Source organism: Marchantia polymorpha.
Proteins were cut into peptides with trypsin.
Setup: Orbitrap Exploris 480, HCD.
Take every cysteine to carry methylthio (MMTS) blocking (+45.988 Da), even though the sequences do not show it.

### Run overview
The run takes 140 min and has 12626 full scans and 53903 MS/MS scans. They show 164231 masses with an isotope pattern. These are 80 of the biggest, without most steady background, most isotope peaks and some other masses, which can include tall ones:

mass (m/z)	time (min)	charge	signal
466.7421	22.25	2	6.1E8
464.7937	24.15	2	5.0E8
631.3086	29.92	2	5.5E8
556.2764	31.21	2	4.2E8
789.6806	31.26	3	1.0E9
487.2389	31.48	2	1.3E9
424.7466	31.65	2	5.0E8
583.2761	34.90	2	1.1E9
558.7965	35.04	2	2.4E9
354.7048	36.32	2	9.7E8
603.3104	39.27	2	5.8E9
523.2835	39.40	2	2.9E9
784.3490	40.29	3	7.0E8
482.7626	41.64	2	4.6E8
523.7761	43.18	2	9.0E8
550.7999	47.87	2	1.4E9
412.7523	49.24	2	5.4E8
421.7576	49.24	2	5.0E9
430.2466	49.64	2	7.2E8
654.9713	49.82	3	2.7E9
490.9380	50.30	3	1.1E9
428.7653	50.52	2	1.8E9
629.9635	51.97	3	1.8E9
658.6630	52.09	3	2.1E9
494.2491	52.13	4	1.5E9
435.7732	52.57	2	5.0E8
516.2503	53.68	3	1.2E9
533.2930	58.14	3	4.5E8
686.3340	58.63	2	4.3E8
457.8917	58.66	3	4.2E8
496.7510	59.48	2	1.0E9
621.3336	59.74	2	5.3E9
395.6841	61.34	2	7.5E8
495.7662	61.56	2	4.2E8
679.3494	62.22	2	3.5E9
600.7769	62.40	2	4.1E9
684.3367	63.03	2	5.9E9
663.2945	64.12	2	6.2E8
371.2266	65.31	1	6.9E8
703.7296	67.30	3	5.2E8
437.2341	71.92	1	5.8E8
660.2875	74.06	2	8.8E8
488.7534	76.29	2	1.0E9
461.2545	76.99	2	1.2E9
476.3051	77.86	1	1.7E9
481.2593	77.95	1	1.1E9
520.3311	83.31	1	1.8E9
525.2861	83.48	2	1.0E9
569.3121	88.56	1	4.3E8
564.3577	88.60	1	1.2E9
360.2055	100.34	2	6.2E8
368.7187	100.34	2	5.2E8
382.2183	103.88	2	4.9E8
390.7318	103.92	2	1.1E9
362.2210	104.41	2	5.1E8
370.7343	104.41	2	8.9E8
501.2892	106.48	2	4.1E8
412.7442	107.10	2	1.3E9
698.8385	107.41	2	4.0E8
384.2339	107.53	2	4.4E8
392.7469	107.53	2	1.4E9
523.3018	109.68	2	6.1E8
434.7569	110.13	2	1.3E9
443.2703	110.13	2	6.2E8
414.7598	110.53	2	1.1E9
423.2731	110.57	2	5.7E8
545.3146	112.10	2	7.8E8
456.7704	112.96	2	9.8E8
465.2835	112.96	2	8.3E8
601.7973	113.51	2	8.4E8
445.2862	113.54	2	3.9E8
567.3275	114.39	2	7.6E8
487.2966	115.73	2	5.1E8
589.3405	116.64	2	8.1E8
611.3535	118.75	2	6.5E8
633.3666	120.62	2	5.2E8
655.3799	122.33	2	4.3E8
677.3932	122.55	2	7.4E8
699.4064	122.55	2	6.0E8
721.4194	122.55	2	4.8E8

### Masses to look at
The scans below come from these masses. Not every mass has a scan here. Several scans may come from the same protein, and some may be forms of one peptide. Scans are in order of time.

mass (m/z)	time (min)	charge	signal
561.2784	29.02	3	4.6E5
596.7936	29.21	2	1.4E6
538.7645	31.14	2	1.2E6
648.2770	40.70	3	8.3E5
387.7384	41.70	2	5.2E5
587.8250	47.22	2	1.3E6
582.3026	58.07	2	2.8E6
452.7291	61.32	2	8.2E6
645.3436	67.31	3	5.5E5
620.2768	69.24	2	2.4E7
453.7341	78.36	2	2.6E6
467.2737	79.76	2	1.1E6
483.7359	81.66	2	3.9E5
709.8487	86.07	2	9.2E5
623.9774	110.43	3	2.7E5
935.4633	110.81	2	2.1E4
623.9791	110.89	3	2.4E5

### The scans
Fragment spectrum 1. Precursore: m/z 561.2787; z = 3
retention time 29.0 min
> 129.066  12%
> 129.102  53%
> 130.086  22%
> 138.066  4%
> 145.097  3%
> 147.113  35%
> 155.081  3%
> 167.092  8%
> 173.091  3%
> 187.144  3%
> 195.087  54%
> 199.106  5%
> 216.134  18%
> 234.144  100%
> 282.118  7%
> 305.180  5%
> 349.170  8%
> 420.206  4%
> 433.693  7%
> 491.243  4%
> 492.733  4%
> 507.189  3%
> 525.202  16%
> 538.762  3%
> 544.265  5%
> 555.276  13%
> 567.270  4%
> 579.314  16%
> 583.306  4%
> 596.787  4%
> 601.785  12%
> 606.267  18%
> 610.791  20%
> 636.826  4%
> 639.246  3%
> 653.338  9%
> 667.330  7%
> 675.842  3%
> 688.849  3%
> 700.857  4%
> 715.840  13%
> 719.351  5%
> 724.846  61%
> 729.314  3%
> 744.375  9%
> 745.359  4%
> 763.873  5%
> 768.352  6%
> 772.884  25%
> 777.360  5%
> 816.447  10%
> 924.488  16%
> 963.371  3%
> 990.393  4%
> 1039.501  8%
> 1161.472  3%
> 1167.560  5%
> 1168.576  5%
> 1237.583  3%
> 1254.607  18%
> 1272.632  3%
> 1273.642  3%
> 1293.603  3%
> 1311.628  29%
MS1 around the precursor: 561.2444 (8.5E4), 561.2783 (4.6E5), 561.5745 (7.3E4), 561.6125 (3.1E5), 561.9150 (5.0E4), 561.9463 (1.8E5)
Ion assignments: 129.066 -> internal GA, 129.102 -> y1-H2O, 130.086 -> y1-NH3, 147.113 -> y1, 167.092 -> a2, 195.087 -> b2, 216.134 -> y2-H2O, 234.144 -> y2, 282.118 -> b3, 349.170 -> y3, 433.693 -> b9++, 507.189 -> b5-H2O, 525.202 -> b5, 538.762 -> b11++, 555.276 -> p-H2O+++, 567.270 -> b12++, 579.314 -> y12++, 583.306 -> internal PLGSLD, 601.785 -> b13-H2O++, 610.791 -> b13++, 636.826 -> y13++, 639.246 -> b7, 667.330 -> b14++, 700.857 -> y14++, 715.840 -> b15-H2O++, 724.846 -> b15++, 744.375 -> y15++, 763.873 -> y16-H2O++, 768.352 -> b16++, 772.884 -> y16++, 816.447 -> y8, 1272.632 -> y13, 1273.642 -> y13 13C
Match: HGSQDGGARPLGSLDSK (prob. 99%)

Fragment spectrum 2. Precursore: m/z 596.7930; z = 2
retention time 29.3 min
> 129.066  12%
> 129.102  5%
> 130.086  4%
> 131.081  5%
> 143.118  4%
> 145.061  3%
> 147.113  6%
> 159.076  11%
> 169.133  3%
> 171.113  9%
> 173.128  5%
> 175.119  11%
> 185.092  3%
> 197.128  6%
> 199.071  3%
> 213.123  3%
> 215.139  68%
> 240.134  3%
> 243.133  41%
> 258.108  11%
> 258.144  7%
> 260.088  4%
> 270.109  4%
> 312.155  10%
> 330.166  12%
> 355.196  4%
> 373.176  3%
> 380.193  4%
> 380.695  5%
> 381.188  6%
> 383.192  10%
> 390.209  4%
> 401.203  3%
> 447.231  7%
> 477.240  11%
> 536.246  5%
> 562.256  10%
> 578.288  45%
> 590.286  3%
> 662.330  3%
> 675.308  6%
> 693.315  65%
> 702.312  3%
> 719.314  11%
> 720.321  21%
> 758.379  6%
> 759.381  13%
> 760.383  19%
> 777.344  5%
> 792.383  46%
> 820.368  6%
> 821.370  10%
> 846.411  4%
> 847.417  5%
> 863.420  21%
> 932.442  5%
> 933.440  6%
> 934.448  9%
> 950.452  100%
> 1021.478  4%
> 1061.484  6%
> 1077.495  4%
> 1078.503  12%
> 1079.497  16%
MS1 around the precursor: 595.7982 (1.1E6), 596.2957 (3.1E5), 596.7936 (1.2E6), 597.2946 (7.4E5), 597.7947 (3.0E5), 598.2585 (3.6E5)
Ion assignments: 131.081 -> internal SA-CO, 143.118 -> internal AV-CO, 159.076 -> internal SA, 171.113 -> internal AV, 175.119 -> y1, 215.139 -> a2, 240.134 -> internal SAV-H2O, 243.133 -> b2, 258.144 -> internal SAV, 312.155 -> b3-H2O, 330.166 -> b3, 383.192 -> b4-H2O, 390.209 -> y3, 401.203 -> b4, 477.240 -> y4, 578.288 -> y5, 675.308 -> y6-H2O, 693.315 -> y6, 792.383 -> y7, 863.420 -> y8, 932.442 -> y9-H2O, 950.452 -> y9, 1061.484 -> y10-H2O, 1079.497 -> y10
Match: LESAVDTSSQR (prob. 99%)

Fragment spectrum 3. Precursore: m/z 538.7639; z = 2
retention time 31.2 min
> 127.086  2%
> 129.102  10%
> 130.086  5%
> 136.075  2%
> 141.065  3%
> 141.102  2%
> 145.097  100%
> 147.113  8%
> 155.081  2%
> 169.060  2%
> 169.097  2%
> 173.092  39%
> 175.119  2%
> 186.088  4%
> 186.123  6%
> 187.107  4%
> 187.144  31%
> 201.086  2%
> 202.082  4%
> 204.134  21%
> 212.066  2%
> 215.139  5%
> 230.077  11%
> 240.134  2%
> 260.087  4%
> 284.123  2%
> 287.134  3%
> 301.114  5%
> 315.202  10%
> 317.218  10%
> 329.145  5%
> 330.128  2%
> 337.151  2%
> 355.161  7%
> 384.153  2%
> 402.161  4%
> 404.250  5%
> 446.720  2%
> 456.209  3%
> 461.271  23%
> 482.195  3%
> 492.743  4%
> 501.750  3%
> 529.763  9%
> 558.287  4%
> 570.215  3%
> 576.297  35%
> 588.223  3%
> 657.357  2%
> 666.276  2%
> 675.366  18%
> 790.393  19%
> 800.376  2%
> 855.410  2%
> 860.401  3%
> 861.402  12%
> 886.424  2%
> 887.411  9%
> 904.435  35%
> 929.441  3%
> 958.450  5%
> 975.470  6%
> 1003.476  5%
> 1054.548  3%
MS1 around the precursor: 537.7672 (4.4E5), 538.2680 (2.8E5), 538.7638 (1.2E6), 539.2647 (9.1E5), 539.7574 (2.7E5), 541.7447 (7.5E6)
Ion assignments: 129.102 -> y1-H2O, 130.086 -> y1-NH3, 145.097 -> a2, 147.113 -> y1, 155.081 -> b2-H2O, 173.092 -> b2, 186.088 -> internal AN, 186.123 -> y2-H2O, 187.107 -> y2-NH3, 202.082 -> internal ND-CO, 204.134 -> y2, 230.077 -> internal ND, 260.087 -> internal DGS, 287.134 -> b3, 301.114 -> internal AND, 317.218 -> y3, 329.145 -> internal NDV, 330.128 -> internal DVD, 384.153 -> b4-H2O, 402.161 -> b4, 404.250 -> y4, 461.271 -> y5, 529.763 -> p-H2O++, 558.287 -> y6-H2O, 576.297 -> y6, 657.357 -> y7-H2O, 675.366 -> y7, 790.393 -> y8, 886.424 -> y9-H2O, 887.411 -> y9-NH3, 904.435 -> y9, 958.450 -> y10-NH3, 975.470 -> y10
Match: TANDVDGSLGK (prob. 99%)

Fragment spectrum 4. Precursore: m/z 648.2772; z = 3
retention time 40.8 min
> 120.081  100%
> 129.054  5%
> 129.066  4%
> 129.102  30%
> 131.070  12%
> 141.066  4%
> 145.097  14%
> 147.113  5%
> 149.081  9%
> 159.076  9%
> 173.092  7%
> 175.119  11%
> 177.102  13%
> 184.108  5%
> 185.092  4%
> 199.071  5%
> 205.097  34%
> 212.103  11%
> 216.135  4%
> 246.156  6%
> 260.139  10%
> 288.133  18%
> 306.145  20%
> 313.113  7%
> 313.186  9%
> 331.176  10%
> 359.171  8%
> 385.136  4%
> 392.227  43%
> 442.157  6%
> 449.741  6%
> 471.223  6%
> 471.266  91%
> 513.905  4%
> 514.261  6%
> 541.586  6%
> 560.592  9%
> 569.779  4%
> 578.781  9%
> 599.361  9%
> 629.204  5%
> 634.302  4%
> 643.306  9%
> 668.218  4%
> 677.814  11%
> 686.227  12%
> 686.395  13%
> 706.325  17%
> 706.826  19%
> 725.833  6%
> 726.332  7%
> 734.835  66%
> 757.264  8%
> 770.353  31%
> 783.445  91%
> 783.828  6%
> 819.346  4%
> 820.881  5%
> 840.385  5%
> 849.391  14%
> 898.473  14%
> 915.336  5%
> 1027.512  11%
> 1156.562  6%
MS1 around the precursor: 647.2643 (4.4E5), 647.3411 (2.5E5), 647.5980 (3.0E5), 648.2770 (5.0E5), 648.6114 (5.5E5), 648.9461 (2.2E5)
Ion assignments: 120.081 -> imm F, 129.066 -> internal AG, 141.066 -> internal GT-H2O, 145.097 -> internal TA-CO, 159.076 -> internal GT, 173.092 -> internal TA, 175.119 -> y1, 177.102 -> a2, 185.092 -> internal PS, 205.097 -> b2, 216.135 -> internal SK, 246.156 -> y2, 288.133 -> b3-H2O, 306.145 -> b3, 313.186 -> internal PSK, 359.171 -> b4-H2O, 392.227 -> y7++, 449.741 -> y8++, 471.266 -> y4, 514.261 -> y9++, 569.779 -> y10-H2O++, 578.781 -> y10++, 599.361 -> y5, 634.302 -> y11-H2O++, 643.306 -> y11++, 677.814 -> y12-H3PO4++, 686.395 -> y6, 706.325 -> y13-H3PO4++, 706.826 -> y13-H3PO4++ 13C, 734.835 -> y14-H3PO4++, 770.353 -> y15-H3PO4++, 783.445 -> y7, 783.828 -> y14++, 819.346 -> y15++, 820.881 -> y16-H3PO4++, 849.391 -> y17-H3PO4++, 898.473 -> y8, 1027.512 -> y9, 1156.562 -> y10
Match: FGTAGGS[+79.9663]EEEDPSKPQAR (prob. 98%)

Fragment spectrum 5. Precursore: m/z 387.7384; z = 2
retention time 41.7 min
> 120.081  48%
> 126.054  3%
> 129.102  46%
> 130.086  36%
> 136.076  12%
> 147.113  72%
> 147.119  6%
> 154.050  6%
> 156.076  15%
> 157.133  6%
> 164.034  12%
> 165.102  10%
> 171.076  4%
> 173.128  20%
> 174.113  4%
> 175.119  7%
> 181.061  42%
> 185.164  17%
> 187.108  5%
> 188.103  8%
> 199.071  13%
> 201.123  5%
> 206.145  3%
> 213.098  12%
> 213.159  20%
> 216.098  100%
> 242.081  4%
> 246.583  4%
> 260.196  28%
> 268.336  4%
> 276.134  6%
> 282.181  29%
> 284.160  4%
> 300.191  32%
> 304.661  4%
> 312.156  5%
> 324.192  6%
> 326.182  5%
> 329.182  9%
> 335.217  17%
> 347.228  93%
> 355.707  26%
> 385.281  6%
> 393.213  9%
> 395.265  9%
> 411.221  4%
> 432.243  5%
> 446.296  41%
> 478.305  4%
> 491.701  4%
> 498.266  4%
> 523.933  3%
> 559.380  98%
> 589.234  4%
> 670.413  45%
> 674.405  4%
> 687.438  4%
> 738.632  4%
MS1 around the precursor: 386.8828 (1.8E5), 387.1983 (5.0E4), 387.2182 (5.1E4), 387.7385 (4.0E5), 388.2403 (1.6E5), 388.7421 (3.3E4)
Ion assignments: 129.102 -> y1-H2O, 130.086 -> y1-NH3, 147.113 -> y1, 173.128 -> internal SI-CO, 185.164 -> internal LV-CO, 187.108 -> internal VS, 188.103 -> a2, 199.071 -> b2-NH3, 201.123 -> internal SI, 213.159 -> internal LV, 216.098 -> b2, 260.196 -> y2, 282.181 -> internal LVS-H2O, 300.191 -> internal LVS, 312.156 -> b3-NH3, 329.182 -> b3, 335.217 -> y6-H2O++, 347.228 -> y3, 411.221 -> b4-NH3, 446.296 -> y4, 559.380 -> y5, 670.413 -> y6-NH3, 687.438 -> y6
Match: SQLVSIK (prob. 99%)

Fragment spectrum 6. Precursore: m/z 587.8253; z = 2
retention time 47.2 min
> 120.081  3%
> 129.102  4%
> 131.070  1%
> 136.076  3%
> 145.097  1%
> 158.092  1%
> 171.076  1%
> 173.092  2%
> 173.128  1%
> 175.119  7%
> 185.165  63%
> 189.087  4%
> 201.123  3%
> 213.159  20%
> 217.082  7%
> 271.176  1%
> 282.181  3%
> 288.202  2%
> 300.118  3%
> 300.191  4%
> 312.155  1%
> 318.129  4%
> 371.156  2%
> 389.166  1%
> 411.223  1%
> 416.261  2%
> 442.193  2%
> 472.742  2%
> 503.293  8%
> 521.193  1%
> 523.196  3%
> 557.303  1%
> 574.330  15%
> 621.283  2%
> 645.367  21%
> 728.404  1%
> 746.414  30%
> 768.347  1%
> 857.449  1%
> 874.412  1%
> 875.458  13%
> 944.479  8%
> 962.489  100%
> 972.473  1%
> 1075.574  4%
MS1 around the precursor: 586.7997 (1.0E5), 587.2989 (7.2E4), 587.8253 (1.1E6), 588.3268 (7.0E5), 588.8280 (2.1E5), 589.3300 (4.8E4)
Ion assignments: 145.097 -> internal TA-CO, 158.092 -> y1-NH3, 173.092 -> internal TA, 173.128 -> internal IS-CO, 175.119 -> y1, 185.165 -> a2, 189.087 -> internal SE-CO, 201.123 -> internal IS, 213.159 -> b2, 217.082 -> internal SE, 271.176 -> y2-NH3, 282.181 -> b3-H2O, 288.202 -> y2, 300.118 -> internal SET-H2O, 300.191 -> b3, 318.129 -> internal SET, 389.166 -> internal SETA, 411.223 -> b4-H2O, 416.261 -> y3, 472.742 -> y9-H2O++, 503.293 -> y4, 557.303 -> y5-NH3, 574.330 -> y5, 645.367 -> y6, 728.404 -> y7-H2O, 746.414 -> y7, 857.449 -> y8-H2O, 875.458 -> y8, 944.479 -> y9-H2O, 962.489 -> y9, 1075.574 -> y10
Match: VISETAASQLR (prob. 99%)

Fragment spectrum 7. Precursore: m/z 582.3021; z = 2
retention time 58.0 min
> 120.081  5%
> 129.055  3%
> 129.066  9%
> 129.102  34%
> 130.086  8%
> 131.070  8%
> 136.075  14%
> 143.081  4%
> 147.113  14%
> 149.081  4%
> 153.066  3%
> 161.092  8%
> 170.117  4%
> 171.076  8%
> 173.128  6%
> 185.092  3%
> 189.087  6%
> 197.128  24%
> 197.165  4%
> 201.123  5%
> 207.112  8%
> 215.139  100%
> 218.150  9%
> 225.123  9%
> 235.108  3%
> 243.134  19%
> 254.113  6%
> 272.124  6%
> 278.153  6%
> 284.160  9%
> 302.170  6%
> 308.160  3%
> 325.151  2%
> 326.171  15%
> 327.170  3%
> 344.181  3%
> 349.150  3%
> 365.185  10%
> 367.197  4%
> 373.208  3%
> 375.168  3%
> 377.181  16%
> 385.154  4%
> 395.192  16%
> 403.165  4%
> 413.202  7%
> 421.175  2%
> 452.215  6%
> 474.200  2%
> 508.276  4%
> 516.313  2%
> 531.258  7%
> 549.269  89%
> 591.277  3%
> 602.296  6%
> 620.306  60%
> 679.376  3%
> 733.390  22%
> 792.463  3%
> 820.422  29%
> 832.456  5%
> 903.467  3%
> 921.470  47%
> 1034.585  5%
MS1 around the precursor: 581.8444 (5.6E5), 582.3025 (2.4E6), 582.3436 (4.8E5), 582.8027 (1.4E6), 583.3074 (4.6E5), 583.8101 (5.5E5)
Ion assignments: 129.102 -> y1-H2O, 130.086 -> y1-NH3, 147.113 -> y1, 161.092 -> internal TS-CO, 171.076 -> internal TS-H2O, 173.128 -> internal SL-CO, 185.092 -> internal PS, 189.087 -> internal TS, 201.123 -> internal SL, 215.139 -> a2, 225.123 -> b2-H2O, 243.134 -> b2, 254.113 -> internal PSS-H2O, 272.124 -> internal PSS, 278.153 -> y2, 284.160 -> internal ITS-H2O, 302.170 -> internal ITS, 326.171 -> b3-H2O, 344.181 -> b3, 365.185 -> y3, 367.197 -> y7++, 373.208 -> internal TSLA, 403.165 -> internal PSSM, 413.202 -> b4-H2O, 452.215 -> y4, 531.258 -> y5-H2O, 549.269 -> y5, 602.296 -> y6-H2O, 620.306 -> y6, 733.390 -> y7, 820.422 -> y8, 903.467 -> y9-H2O, 921.470 -> y9
Match: EITSLAPSSMK (prob. 99%)
Likely co-fragmented peptide: KIELYNAIAK, 2+, precursor 581.84. Ions: 218.150 -> y2, 516.313 -> y5, 679.376 -> y6, 792.463 -> y7, 832.456 -> b7, 1034.585 -> y9

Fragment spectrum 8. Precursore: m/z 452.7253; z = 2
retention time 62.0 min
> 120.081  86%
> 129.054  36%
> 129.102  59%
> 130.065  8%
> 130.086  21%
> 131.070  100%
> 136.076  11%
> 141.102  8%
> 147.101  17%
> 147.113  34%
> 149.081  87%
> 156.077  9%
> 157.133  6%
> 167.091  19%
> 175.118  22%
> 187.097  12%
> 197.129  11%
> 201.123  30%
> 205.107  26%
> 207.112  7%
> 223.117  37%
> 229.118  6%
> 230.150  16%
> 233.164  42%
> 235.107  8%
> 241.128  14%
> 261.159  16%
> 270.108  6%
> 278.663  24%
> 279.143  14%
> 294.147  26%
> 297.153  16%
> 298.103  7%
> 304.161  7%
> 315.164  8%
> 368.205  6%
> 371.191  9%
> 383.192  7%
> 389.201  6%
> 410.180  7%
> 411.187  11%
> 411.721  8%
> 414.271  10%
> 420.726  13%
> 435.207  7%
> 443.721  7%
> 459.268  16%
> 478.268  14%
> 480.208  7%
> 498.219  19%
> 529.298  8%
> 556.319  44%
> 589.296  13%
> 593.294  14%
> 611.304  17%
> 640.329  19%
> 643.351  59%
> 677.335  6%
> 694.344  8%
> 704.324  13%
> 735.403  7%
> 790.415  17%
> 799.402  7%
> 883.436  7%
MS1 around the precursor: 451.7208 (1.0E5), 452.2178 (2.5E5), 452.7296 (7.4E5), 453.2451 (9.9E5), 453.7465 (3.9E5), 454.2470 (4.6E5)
Ion assignments: 129.102 -> y1-H2O, 130.086 -> y1-NH3, 147.113 -> y1, 201.123 -> a2, 229.118 -> b2, 230.150 -> y2-CH4SO, 294.147 -> y2, 297.153 -> y5++, 414.271 -> y4-CH4SO, 420.726 -> p-CH4SO++, 443.721 -> p-H2O++, 478.268 -> y4, 480.208 -> b5-H2O, 498.219 -> b5, 529.298 -> y5-CH4SO, 593.294 -> y5, 611.304 -> b6, 694.344 -> b7-CH4SO
Match: DLT[-18.0106]DALM[+15.9949]K (prob. 55%); D[-18.0106]LTDALM[+15.9949]K (prob. 30%)
The site of the modification is ambiguous.

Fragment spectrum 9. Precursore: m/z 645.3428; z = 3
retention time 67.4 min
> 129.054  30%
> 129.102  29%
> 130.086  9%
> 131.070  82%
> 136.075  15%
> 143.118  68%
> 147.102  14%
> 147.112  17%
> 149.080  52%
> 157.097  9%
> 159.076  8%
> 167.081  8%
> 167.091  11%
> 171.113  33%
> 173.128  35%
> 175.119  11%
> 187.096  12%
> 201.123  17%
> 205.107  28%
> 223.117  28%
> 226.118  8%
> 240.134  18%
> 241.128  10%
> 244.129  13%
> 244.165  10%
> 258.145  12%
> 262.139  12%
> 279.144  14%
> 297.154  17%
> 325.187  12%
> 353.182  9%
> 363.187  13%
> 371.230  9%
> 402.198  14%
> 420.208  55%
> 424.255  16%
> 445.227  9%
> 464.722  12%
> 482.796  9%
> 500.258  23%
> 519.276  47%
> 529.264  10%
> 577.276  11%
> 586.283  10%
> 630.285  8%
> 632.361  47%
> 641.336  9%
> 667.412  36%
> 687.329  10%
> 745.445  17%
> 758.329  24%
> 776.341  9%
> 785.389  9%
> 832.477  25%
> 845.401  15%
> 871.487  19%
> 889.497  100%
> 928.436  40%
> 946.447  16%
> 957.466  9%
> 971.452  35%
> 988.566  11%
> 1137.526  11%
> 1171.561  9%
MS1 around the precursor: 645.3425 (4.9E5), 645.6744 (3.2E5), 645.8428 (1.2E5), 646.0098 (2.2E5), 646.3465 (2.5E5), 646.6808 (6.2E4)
Ion assignments: 129.102 -> y1-H2O, 130.086 -> y1-NH3, 143.118 -> a2, 147.112 -> y1, 157.097 -> internal VG, 159.076 -> internal GT, 171.113 -> b2, 173.128 -> internal TV-CO, 201.123 -> internal TV, 244.129 -> y2-H2O, 258.145 -> a3, 262.139 -> y2, 363.187 -> y3, 371.230 -> internal GSLL, 402.198 -> y4-H2O, 420.208 -> y4, 464.722 -> b10-H2O++, 519.276 -> y5, 529.264 -> b5, 586.283 -> b6, 632.361 -> y6, 687.329 -> b7, 745.445 -> y7, 832.477 -> y8, 845.401 -> b9, 871.487 -> y9-H2O, 889.497 -> y9, 928.436 -> b10-H2O, 946.447 -> b10, 988.566 -> y10, 1171.561 -> b13-H2O
Match: AVDKDGTTGTVGSLLVGTDK (prob. 90%)

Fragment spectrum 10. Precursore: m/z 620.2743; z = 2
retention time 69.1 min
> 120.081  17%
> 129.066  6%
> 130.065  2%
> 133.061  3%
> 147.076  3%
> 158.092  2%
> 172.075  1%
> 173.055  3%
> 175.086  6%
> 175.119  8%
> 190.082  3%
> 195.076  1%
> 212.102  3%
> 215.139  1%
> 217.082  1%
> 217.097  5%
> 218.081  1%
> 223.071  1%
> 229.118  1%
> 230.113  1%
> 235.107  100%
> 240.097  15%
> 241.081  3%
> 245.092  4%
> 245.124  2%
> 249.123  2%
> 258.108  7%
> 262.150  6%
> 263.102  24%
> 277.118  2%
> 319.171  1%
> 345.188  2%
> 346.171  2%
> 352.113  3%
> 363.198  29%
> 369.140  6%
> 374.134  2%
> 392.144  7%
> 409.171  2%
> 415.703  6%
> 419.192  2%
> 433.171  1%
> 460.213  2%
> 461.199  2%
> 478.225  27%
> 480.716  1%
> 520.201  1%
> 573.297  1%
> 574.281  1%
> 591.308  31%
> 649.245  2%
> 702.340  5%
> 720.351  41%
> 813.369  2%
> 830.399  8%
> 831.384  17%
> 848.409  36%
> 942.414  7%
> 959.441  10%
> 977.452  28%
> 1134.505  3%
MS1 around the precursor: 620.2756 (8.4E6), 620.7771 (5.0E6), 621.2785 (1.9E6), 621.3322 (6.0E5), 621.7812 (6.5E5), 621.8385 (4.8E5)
Ion assignments: 120.081 -> imm F, 158.092 -> y1-NH3, 175.119 -> y1, 217.082 -> internal DT, 229.118 -> internal LD, 230.113 -> internal EQ-CO, 235.107 -> a2, 240.097 -> internal EQ-H2O, 245.092 -> b2-H2O, 245.124 -> y2-NH3, 249.123 -> internal FE-CO, 258.108 -> internal EQ, 262.150 -> y2, 263.102 -> b2, 277.118 -> internal FE, 345.188 -> y3-H2O, 346.171 -> y3-NH3, 363.198 -> y3, 374.134 -> b3-H2O, 392.144 -> b3, 415.703 -> y7-H2O++, 460.213 -> y4-H2O, 461.199 -> y4-NH3, 478.225 -> y4, 480.716 -> y8-NH3++, 520.201 -> b4, 573.297 -> y5-H2O, 574.281 -> y5-NH3, 591.308 -> y5, 649.245 -> b5, 702.340 -> y6-H2O, 720.351 -> y6, 830.399 -> y7-H2O, 831.384 -> y7-NH3, 848.409 -> y7, 959.441 -> y8-H2O, 977.452 -> y8
Match: DFEQELDTSR (prob. 99%)

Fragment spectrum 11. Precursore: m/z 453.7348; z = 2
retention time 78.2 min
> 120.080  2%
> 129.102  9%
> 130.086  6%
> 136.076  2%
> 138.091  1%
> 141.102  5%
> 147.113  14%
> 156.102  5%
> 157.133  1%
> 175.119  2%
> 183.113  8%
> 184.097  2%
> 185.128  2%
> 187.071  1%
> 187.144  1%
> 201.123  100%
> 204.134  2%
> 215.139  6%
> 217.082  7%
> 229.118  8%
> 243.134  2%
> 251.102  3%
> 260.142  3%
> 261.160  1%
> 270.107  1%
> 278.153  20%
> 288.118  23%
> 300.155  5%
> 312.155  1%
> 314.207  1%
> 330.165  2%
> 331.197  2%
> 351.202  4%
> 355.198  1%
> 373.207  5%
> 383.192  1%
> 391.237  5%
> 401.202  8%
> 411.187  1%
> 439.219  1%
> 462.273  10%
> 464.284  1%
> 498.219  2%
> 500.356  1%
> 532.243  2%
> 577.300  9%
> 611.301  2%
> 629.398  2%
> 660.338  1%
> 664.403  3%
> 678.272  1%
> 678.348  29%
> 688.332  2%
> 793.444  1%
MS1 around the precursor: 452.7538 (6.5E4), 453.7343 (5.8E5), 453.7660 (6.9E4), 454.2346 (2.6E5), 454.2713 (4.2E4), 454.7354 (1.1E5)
Ion assignments: 129.102 -> y1-H2O, 130.086 -> y1-NH3, 147.113 -> y1, 157.133 -> internal AL-CO, 185.128 -> internal AL, 187.071 -> internal DA, 187.144 -> internal LT-CO, 201.123 -> a2, 215.139 -> internal LT, 217.082 -> internal TD, 229.118 -> b2, 260.142 -> y2-H2O, 270.107 -> internal TDA-H2O, 278.153 -> y2, 288.118 -> internal TDA, 300.155 -> internal DAL, 312.155 -> b3-H2O, 330.165 -> b3, 391.237 -> y3, 401.202 -> internal LTDA, 462.273 -> y4, 498.219 -> b5-H2O, 577.300 -> y5, 611.301 -> b6-H2O, 660.338 -> y6-H2O, 678.348 -> y6
Match: DLTDALMK (prob. 99%)
Likely co-fragmented peptide: LESILFGK, 2+, precursor 453.77. Ions: 204.134 -> y2, 243.134 -> b2, 351.202 -> y3, 464.284 -> y4, 664.403 -> y6, 793.444 -> y7

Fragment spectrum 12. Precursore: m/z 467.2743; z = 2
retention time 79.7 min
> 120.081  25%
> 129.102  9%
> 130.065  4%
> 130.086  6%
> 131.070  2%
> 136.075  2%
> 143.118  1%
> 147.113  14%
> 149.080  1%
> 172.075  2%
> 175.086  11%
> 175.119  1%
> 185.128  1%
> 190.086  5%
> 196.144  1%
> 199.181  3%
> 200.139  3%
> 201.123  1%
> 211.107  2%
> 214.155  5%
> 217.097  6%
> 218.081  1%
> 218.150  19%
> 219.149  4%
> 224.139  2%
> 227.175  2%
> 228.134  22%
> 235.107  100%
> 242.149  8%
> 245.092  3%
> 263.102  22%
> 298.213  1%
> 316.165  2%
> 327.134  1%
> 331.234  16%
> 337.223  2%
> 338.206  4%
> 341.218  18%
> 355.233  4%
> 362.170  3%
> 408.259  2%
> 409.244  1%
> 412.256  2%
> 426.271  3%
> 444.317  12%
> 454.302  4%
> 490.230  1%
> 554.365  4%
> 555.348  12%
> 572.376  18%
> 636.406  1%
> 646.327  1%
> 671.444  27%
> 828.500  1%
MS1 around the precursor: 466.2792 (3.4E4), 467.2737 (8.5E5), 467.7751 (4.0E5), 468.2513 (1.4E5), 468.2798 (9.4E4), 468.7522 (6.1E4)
Ion assignments: 120.081 -> imm F, 129.102 -> y1-H2O, 130.086 -> y1-NH3, 147.113 -> y1, 185.128 -> internal IA, 199.181 -> internal II-CO, 200.139 -> y2-H2O, 201.123 -> y2-NH3, 214.155 -> internal QI-CO, 218.150 -> y2, 227.175 -> internal II, 228.134 -> internal VQ, 235.107 -> a2, 242.149 -> internal QI, 245.092 -> b2-H2O, 263.102 -> b2, 298.213 -> internal IIA, 331.234 -> y3, 341.218 -> internal VQI, 355.233 -> internal QII, 362.170 -> b3, 426.271 -> internal QIIA, 444.317 -> y4, 454.302 -> internal VQII, 490.230 -> b4, 555.348 -> y5-NH3, 572.376 -> y5, 671.444 -> y6
Match: DFVQIIAK (prob. 99%)

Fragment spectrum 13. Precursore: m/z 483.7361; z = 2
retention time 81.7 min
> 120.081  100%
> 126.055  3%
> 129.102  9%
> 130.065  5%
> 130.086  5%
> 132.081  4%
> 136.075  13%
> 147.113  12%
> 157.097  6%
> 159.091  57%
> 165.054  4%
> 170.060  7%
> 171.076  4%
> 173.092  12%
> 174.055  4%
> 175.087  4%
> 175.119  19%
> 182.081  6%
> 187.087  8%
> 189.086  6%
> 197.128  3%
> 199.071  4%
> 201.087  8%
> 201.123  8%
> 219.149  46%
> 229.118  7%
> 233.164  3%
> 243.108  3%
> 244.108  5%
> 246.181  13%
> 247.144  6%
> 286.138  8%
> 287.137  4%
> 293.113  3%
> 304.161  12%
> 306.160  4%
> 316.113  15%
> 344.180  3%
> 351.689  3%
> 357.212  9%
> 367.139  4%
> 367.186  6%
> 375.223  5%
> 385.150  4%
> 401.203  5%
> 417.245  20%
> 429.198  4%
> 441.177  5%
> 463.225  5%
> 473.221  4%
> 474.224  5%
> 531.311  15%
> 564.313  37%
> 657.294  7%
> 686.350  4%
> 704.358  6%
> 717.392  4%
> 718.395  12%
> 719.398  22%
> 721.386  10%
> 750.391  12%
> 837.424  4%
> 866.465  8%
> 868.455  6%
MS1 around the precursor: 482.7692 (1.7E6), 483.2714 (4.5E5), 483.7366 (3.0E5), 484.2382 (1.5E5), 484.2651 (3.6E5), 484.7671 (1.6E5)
Ion assignments: 120.081 -> imm F, 159.091 -> imm W, 175.119 -> y1, 189.086 -> a2, 199.071 -> b2-H2O, 287.137 -> y2-NH3, 304.161 -> y2, 367.186 -> y5-NH3++, 385.150 -> b3-H2O, 417.245 -> y3, 564.313 -> y4, 750.391 -> y5, 837.424 -> y6
Match: ESWFLER (prob. 99%)

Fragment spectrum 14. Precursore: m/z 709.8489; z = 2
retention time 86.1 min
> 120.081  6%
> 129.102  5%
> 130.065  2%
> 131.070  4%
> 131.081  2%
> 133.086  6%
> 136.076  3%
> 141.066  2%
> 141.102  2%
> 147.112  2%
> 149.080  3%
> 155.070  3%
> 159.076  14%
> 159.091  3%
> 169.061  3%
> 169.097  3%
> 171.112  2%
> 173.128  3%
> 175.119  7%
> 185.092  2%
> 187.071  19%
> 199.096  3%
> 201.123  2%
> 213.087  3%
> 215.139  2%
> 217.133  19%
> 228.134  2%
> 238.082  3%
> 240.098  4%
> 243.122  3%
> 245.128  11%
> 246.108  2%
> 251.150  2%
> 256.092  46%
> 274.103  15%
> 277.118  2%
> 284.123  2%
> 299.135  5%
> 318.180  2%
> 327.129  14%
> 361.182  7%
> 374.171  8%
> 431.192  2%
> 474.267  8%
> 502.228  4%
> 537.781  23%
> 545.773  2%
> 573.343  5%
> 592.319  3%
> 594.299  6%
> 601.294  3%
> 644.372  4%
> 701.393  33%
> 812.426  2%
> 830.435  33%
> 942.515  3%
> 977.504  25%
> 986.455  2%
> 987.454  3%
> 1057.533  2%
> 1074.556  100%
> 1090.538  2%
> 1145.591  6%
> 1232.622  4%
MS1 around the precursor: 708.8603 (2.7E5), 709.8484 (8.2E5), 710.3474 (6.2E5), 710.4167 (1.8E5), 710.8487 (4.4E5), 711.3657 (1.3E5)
Ion assignments: 120.081 -> imm F, 141.102 -> internal AP-CO, 159.076 -> a2, 169.061 -> b2-H2O, 169.097 -> internal AP, 171.112 -> internal AV, 175.119 -> y1, 187.071 -> b2, 217.133 -> internal PF-CO, 228.134 -> internal GAV, 245.128 -> internal PF, 246.108 -> a3, 256.092 -> b3-H2O, 274.103 -> b3, 277.118 -> internal FE, 327.129 -> b4-H2O, 361.182 -> y3, 374.171 -> internal PFE, 431.192 -> internal PFEG, 474.267 -> y4, 502.228 -> internal PFEGA, 537.781 -> y10++, 601.294 -> internal PFEGAV, 644.372 -> y6, 701.393 -> y7, 812.426 -> y8-H2O, 830.435 -> y8, 977.504 -> y9, 1057.533 -> y10-NH3, 1074.556 -> y10, 1145.591 -> y11, 1232.622 -> y12
Match: DASAPFEGAVLGER (prob. 99%)

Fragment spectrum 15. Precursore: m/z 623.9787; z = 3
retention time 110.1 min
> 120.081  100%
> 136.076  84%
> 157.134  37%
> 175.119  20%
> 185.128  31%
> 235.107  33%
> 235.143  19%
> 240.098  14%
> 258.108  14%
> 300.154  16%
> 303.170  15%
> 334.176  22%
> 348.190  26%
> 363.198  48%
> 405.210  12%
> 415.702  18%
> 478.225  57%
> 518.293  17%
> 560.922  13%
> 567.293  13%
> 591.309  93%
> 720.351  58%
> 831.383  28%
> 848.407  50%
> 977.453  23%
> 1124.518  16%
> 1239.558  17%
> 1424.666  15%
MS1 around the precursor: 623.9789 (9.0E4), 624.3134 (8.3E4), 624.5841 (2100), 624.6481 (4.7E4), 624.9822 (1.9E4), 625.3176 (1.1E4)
Against scan 10, this peptide measures about 630.38 Da heavier. Recurring here: that scan's y1, y3, y4, y5, y6, y7 and y8.
Ion assignments: 120.081 -> imm F, 136.076 -> imm Y, 157.134 -> a2, 175.119 -> y1, 185.128 -> b2, 235.107 -> internal AY, 240.098 -> internal EQ-H2O, 258.108 -> internal EQ, 300.154 -> internal ALD, 334.176 -> internal AYV, 348.190 -> b3, 363.198 -> y3, 405.210 -> internal AYVA, 415.702 -> y7-H2O++, 478.225 -> y4, 518.293 -> b5, 591.309 -> y5, 720.351 -> y6, 831.383 -> y7-NH3, 848.407 -> y7, 977.453 -> y8, 1124.518 -> y9
Match: LAYVALDFEQELDTSR (prob. 99%)

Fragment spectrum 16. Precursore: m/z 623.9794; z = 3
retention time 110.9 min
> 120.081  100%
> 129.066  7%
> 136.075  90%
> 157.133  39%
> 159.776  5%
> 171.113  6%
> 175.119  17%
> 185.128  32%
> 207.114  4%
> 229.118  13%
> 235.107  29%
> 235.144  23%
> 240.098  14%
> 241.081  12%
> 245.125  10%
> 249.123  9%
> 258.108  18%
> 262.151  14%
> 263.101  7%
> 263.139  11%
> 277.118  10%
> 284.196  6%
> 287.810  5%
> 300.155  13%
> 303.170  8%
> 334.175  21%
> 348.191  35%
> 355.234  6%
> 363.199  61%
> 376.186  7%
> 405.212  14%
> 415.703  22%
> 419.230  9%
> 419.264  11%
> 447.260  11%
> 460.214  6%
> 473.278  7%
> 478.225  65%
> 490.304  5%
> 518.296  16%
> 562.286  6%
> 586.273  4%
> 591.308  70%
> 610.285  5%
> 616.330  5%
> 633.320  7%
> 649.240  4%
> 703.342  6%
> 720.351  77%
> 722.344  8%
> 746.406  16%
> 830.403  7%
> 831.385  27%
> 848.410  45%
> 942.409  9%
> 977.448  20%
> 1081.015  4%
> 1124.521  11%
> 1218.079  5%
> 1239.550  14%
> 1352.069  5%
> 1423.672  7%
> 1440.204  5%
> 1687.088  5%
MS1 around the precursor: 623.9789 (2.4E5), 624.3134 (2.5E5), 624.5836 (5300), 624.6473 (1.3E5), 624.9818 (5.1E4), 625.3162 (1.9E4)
Same precursor as scan 15. Recurring here: that scan's y1, y3, y4, y5, y6, y7, y8 and y9.
Ion assignments: 120.081 -> imm F, 136.075 -> imm Y, 157.133 -> a2, 171.113 -> internal VA, 175.119 -> y1, 185.128 -> b2, 207.114 -> internal AY-CO, 229.118 -> internal LD, 235.107 -> internal AY, 235.144 -> internal YV-CO, 240.098 -> internal EQ-H2O, 245.125 -> y2-NH3, 249.123 -> internal FE-CO, 258.108 -> internal EQ, 262.151 -> y2, 263.101 -> internal DF, 263.139 -> internal YV, 277.118 -> internal FE, 284.196 -> internal VAL, 300.155 -> internal ALD, 334.175 -> internal AYV, 348.191 -> b3, 363.199 -> y3, 376.186 -> internal LDF, 405.212 -> internal AYVA, 415.703 -> y7-H2O++, 419.264 -> a4, 447.260 -> b4, 460.214 -> y4-H2O, 478.225 -> y4, 490.304 -> a5, 518.296 -> b5, 591.308 -> y5, 720.351 -> y6, 746.406 -> b7, 830.403 -> y7-H2O, 831.385 -> y7-NH3, 848.410 -> y7, 977.448 -> y8, 1124.521 -> y9, 1239.550 -> y10, 1423.672 -> y12
Match: LAYVALDFEQELDTSR (prob. 99%)

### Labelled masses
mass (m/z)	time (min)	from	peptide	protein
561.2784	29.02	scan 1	HGSQDGGARPLGSLDSK	LsmAD domain-containing protein (A0AAF6BZX9)
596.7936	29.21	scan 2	LESAVDTSSQR	Chromo domain-containing protein (A0A176VQH2)
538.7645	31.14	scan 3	TANDVDGSLGK	Chromo domain-containing protein (A0A176VQH2)
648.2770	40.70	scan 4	FGTAGGS[+79.9663]EEEDPSKPQAR	AAA+ ATPase domain-containing protein (A0AAF6APL1)
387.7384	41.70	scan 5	SQLVSIK	phenylalanine--tRNA ligase (A0A176WRT3)
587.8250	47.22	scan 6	VISETAASQLR	AAA+ ATPase domain-containing protein (A0AAF6APL1)
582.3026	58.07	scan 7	EITSLAPSSMK	Actin (A0A176WPP5)
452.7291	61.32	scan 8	DLT[-18.0106]DALM[+15.9949]K (site uncertain)	Actin (A0A176WPP5)
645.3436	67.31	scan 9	AVDKDGTTGTVGSLLVGTDK	Chromo domain-containing protein (A0A176VQH2)
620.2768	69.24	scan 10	DFEQELDTSR	Actin (A0A176WPP5)
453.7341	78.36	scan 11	DLTDALMK	Actin (A0A176WPP5)
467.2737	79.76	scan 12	DFVQIIAK	LsmAD domain-containing protein (A0AAF6BZX9)
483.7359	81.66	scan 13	ESWFLER	phenylalanine--tRNA ligase (A0A176WRT3)
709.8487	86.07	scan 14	DASAPFEGAVLGER	AAA+ ATPase domain-containing protein (A0AAF6APL1)
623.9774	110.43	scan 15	LAYVALDFEQELDTSR	Actin (A0A176WPP5)
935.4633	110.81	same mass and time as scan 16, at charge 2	LAYVALDFEQELDTSR	Actin (A0A176WPP5)
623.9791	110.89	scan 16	LAYVALDFEQELDTSR	Actin (A0A176WPP5)

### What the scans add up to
- Scans 1 and 12: 2 peptides of LsmAD domain-containing protein (Mp_7g15450, A0AAF6BZX9). These scans cover residues 185-192 and 576-592 of its 1011 residues.
- Scans 2, 3 and 9: 3 peptides of Chromo domain-containing protein (AXG93_412s1040, A0A176VQH2). These scans cover residues 689-699, 709-728 and 773-783 of its 984 residues.
- Scans 4, 6 and 14: 3 peptides of AAA+ ATPase domain-containing protein (Mp_1g13040, A0AAF6APL1). These scans cover residues 220-237, 251-264 and 308-318 of its 1445 residues.
- Scans 5 and 13: 2 peptides of phenylalanine--tRNA ligase (AXG93_4225s1420, A0A176WRT3). These scans cover residues 129-135 and 206-212 of its 562 residues.
- Scans 7, 8, 10, 11, 15 and 16: 4 peptides of Actin (AXG93_763s1220, A0A176WPP5). These scans cover residues 264-271, 296-311 and 396-406 of its 455 residues.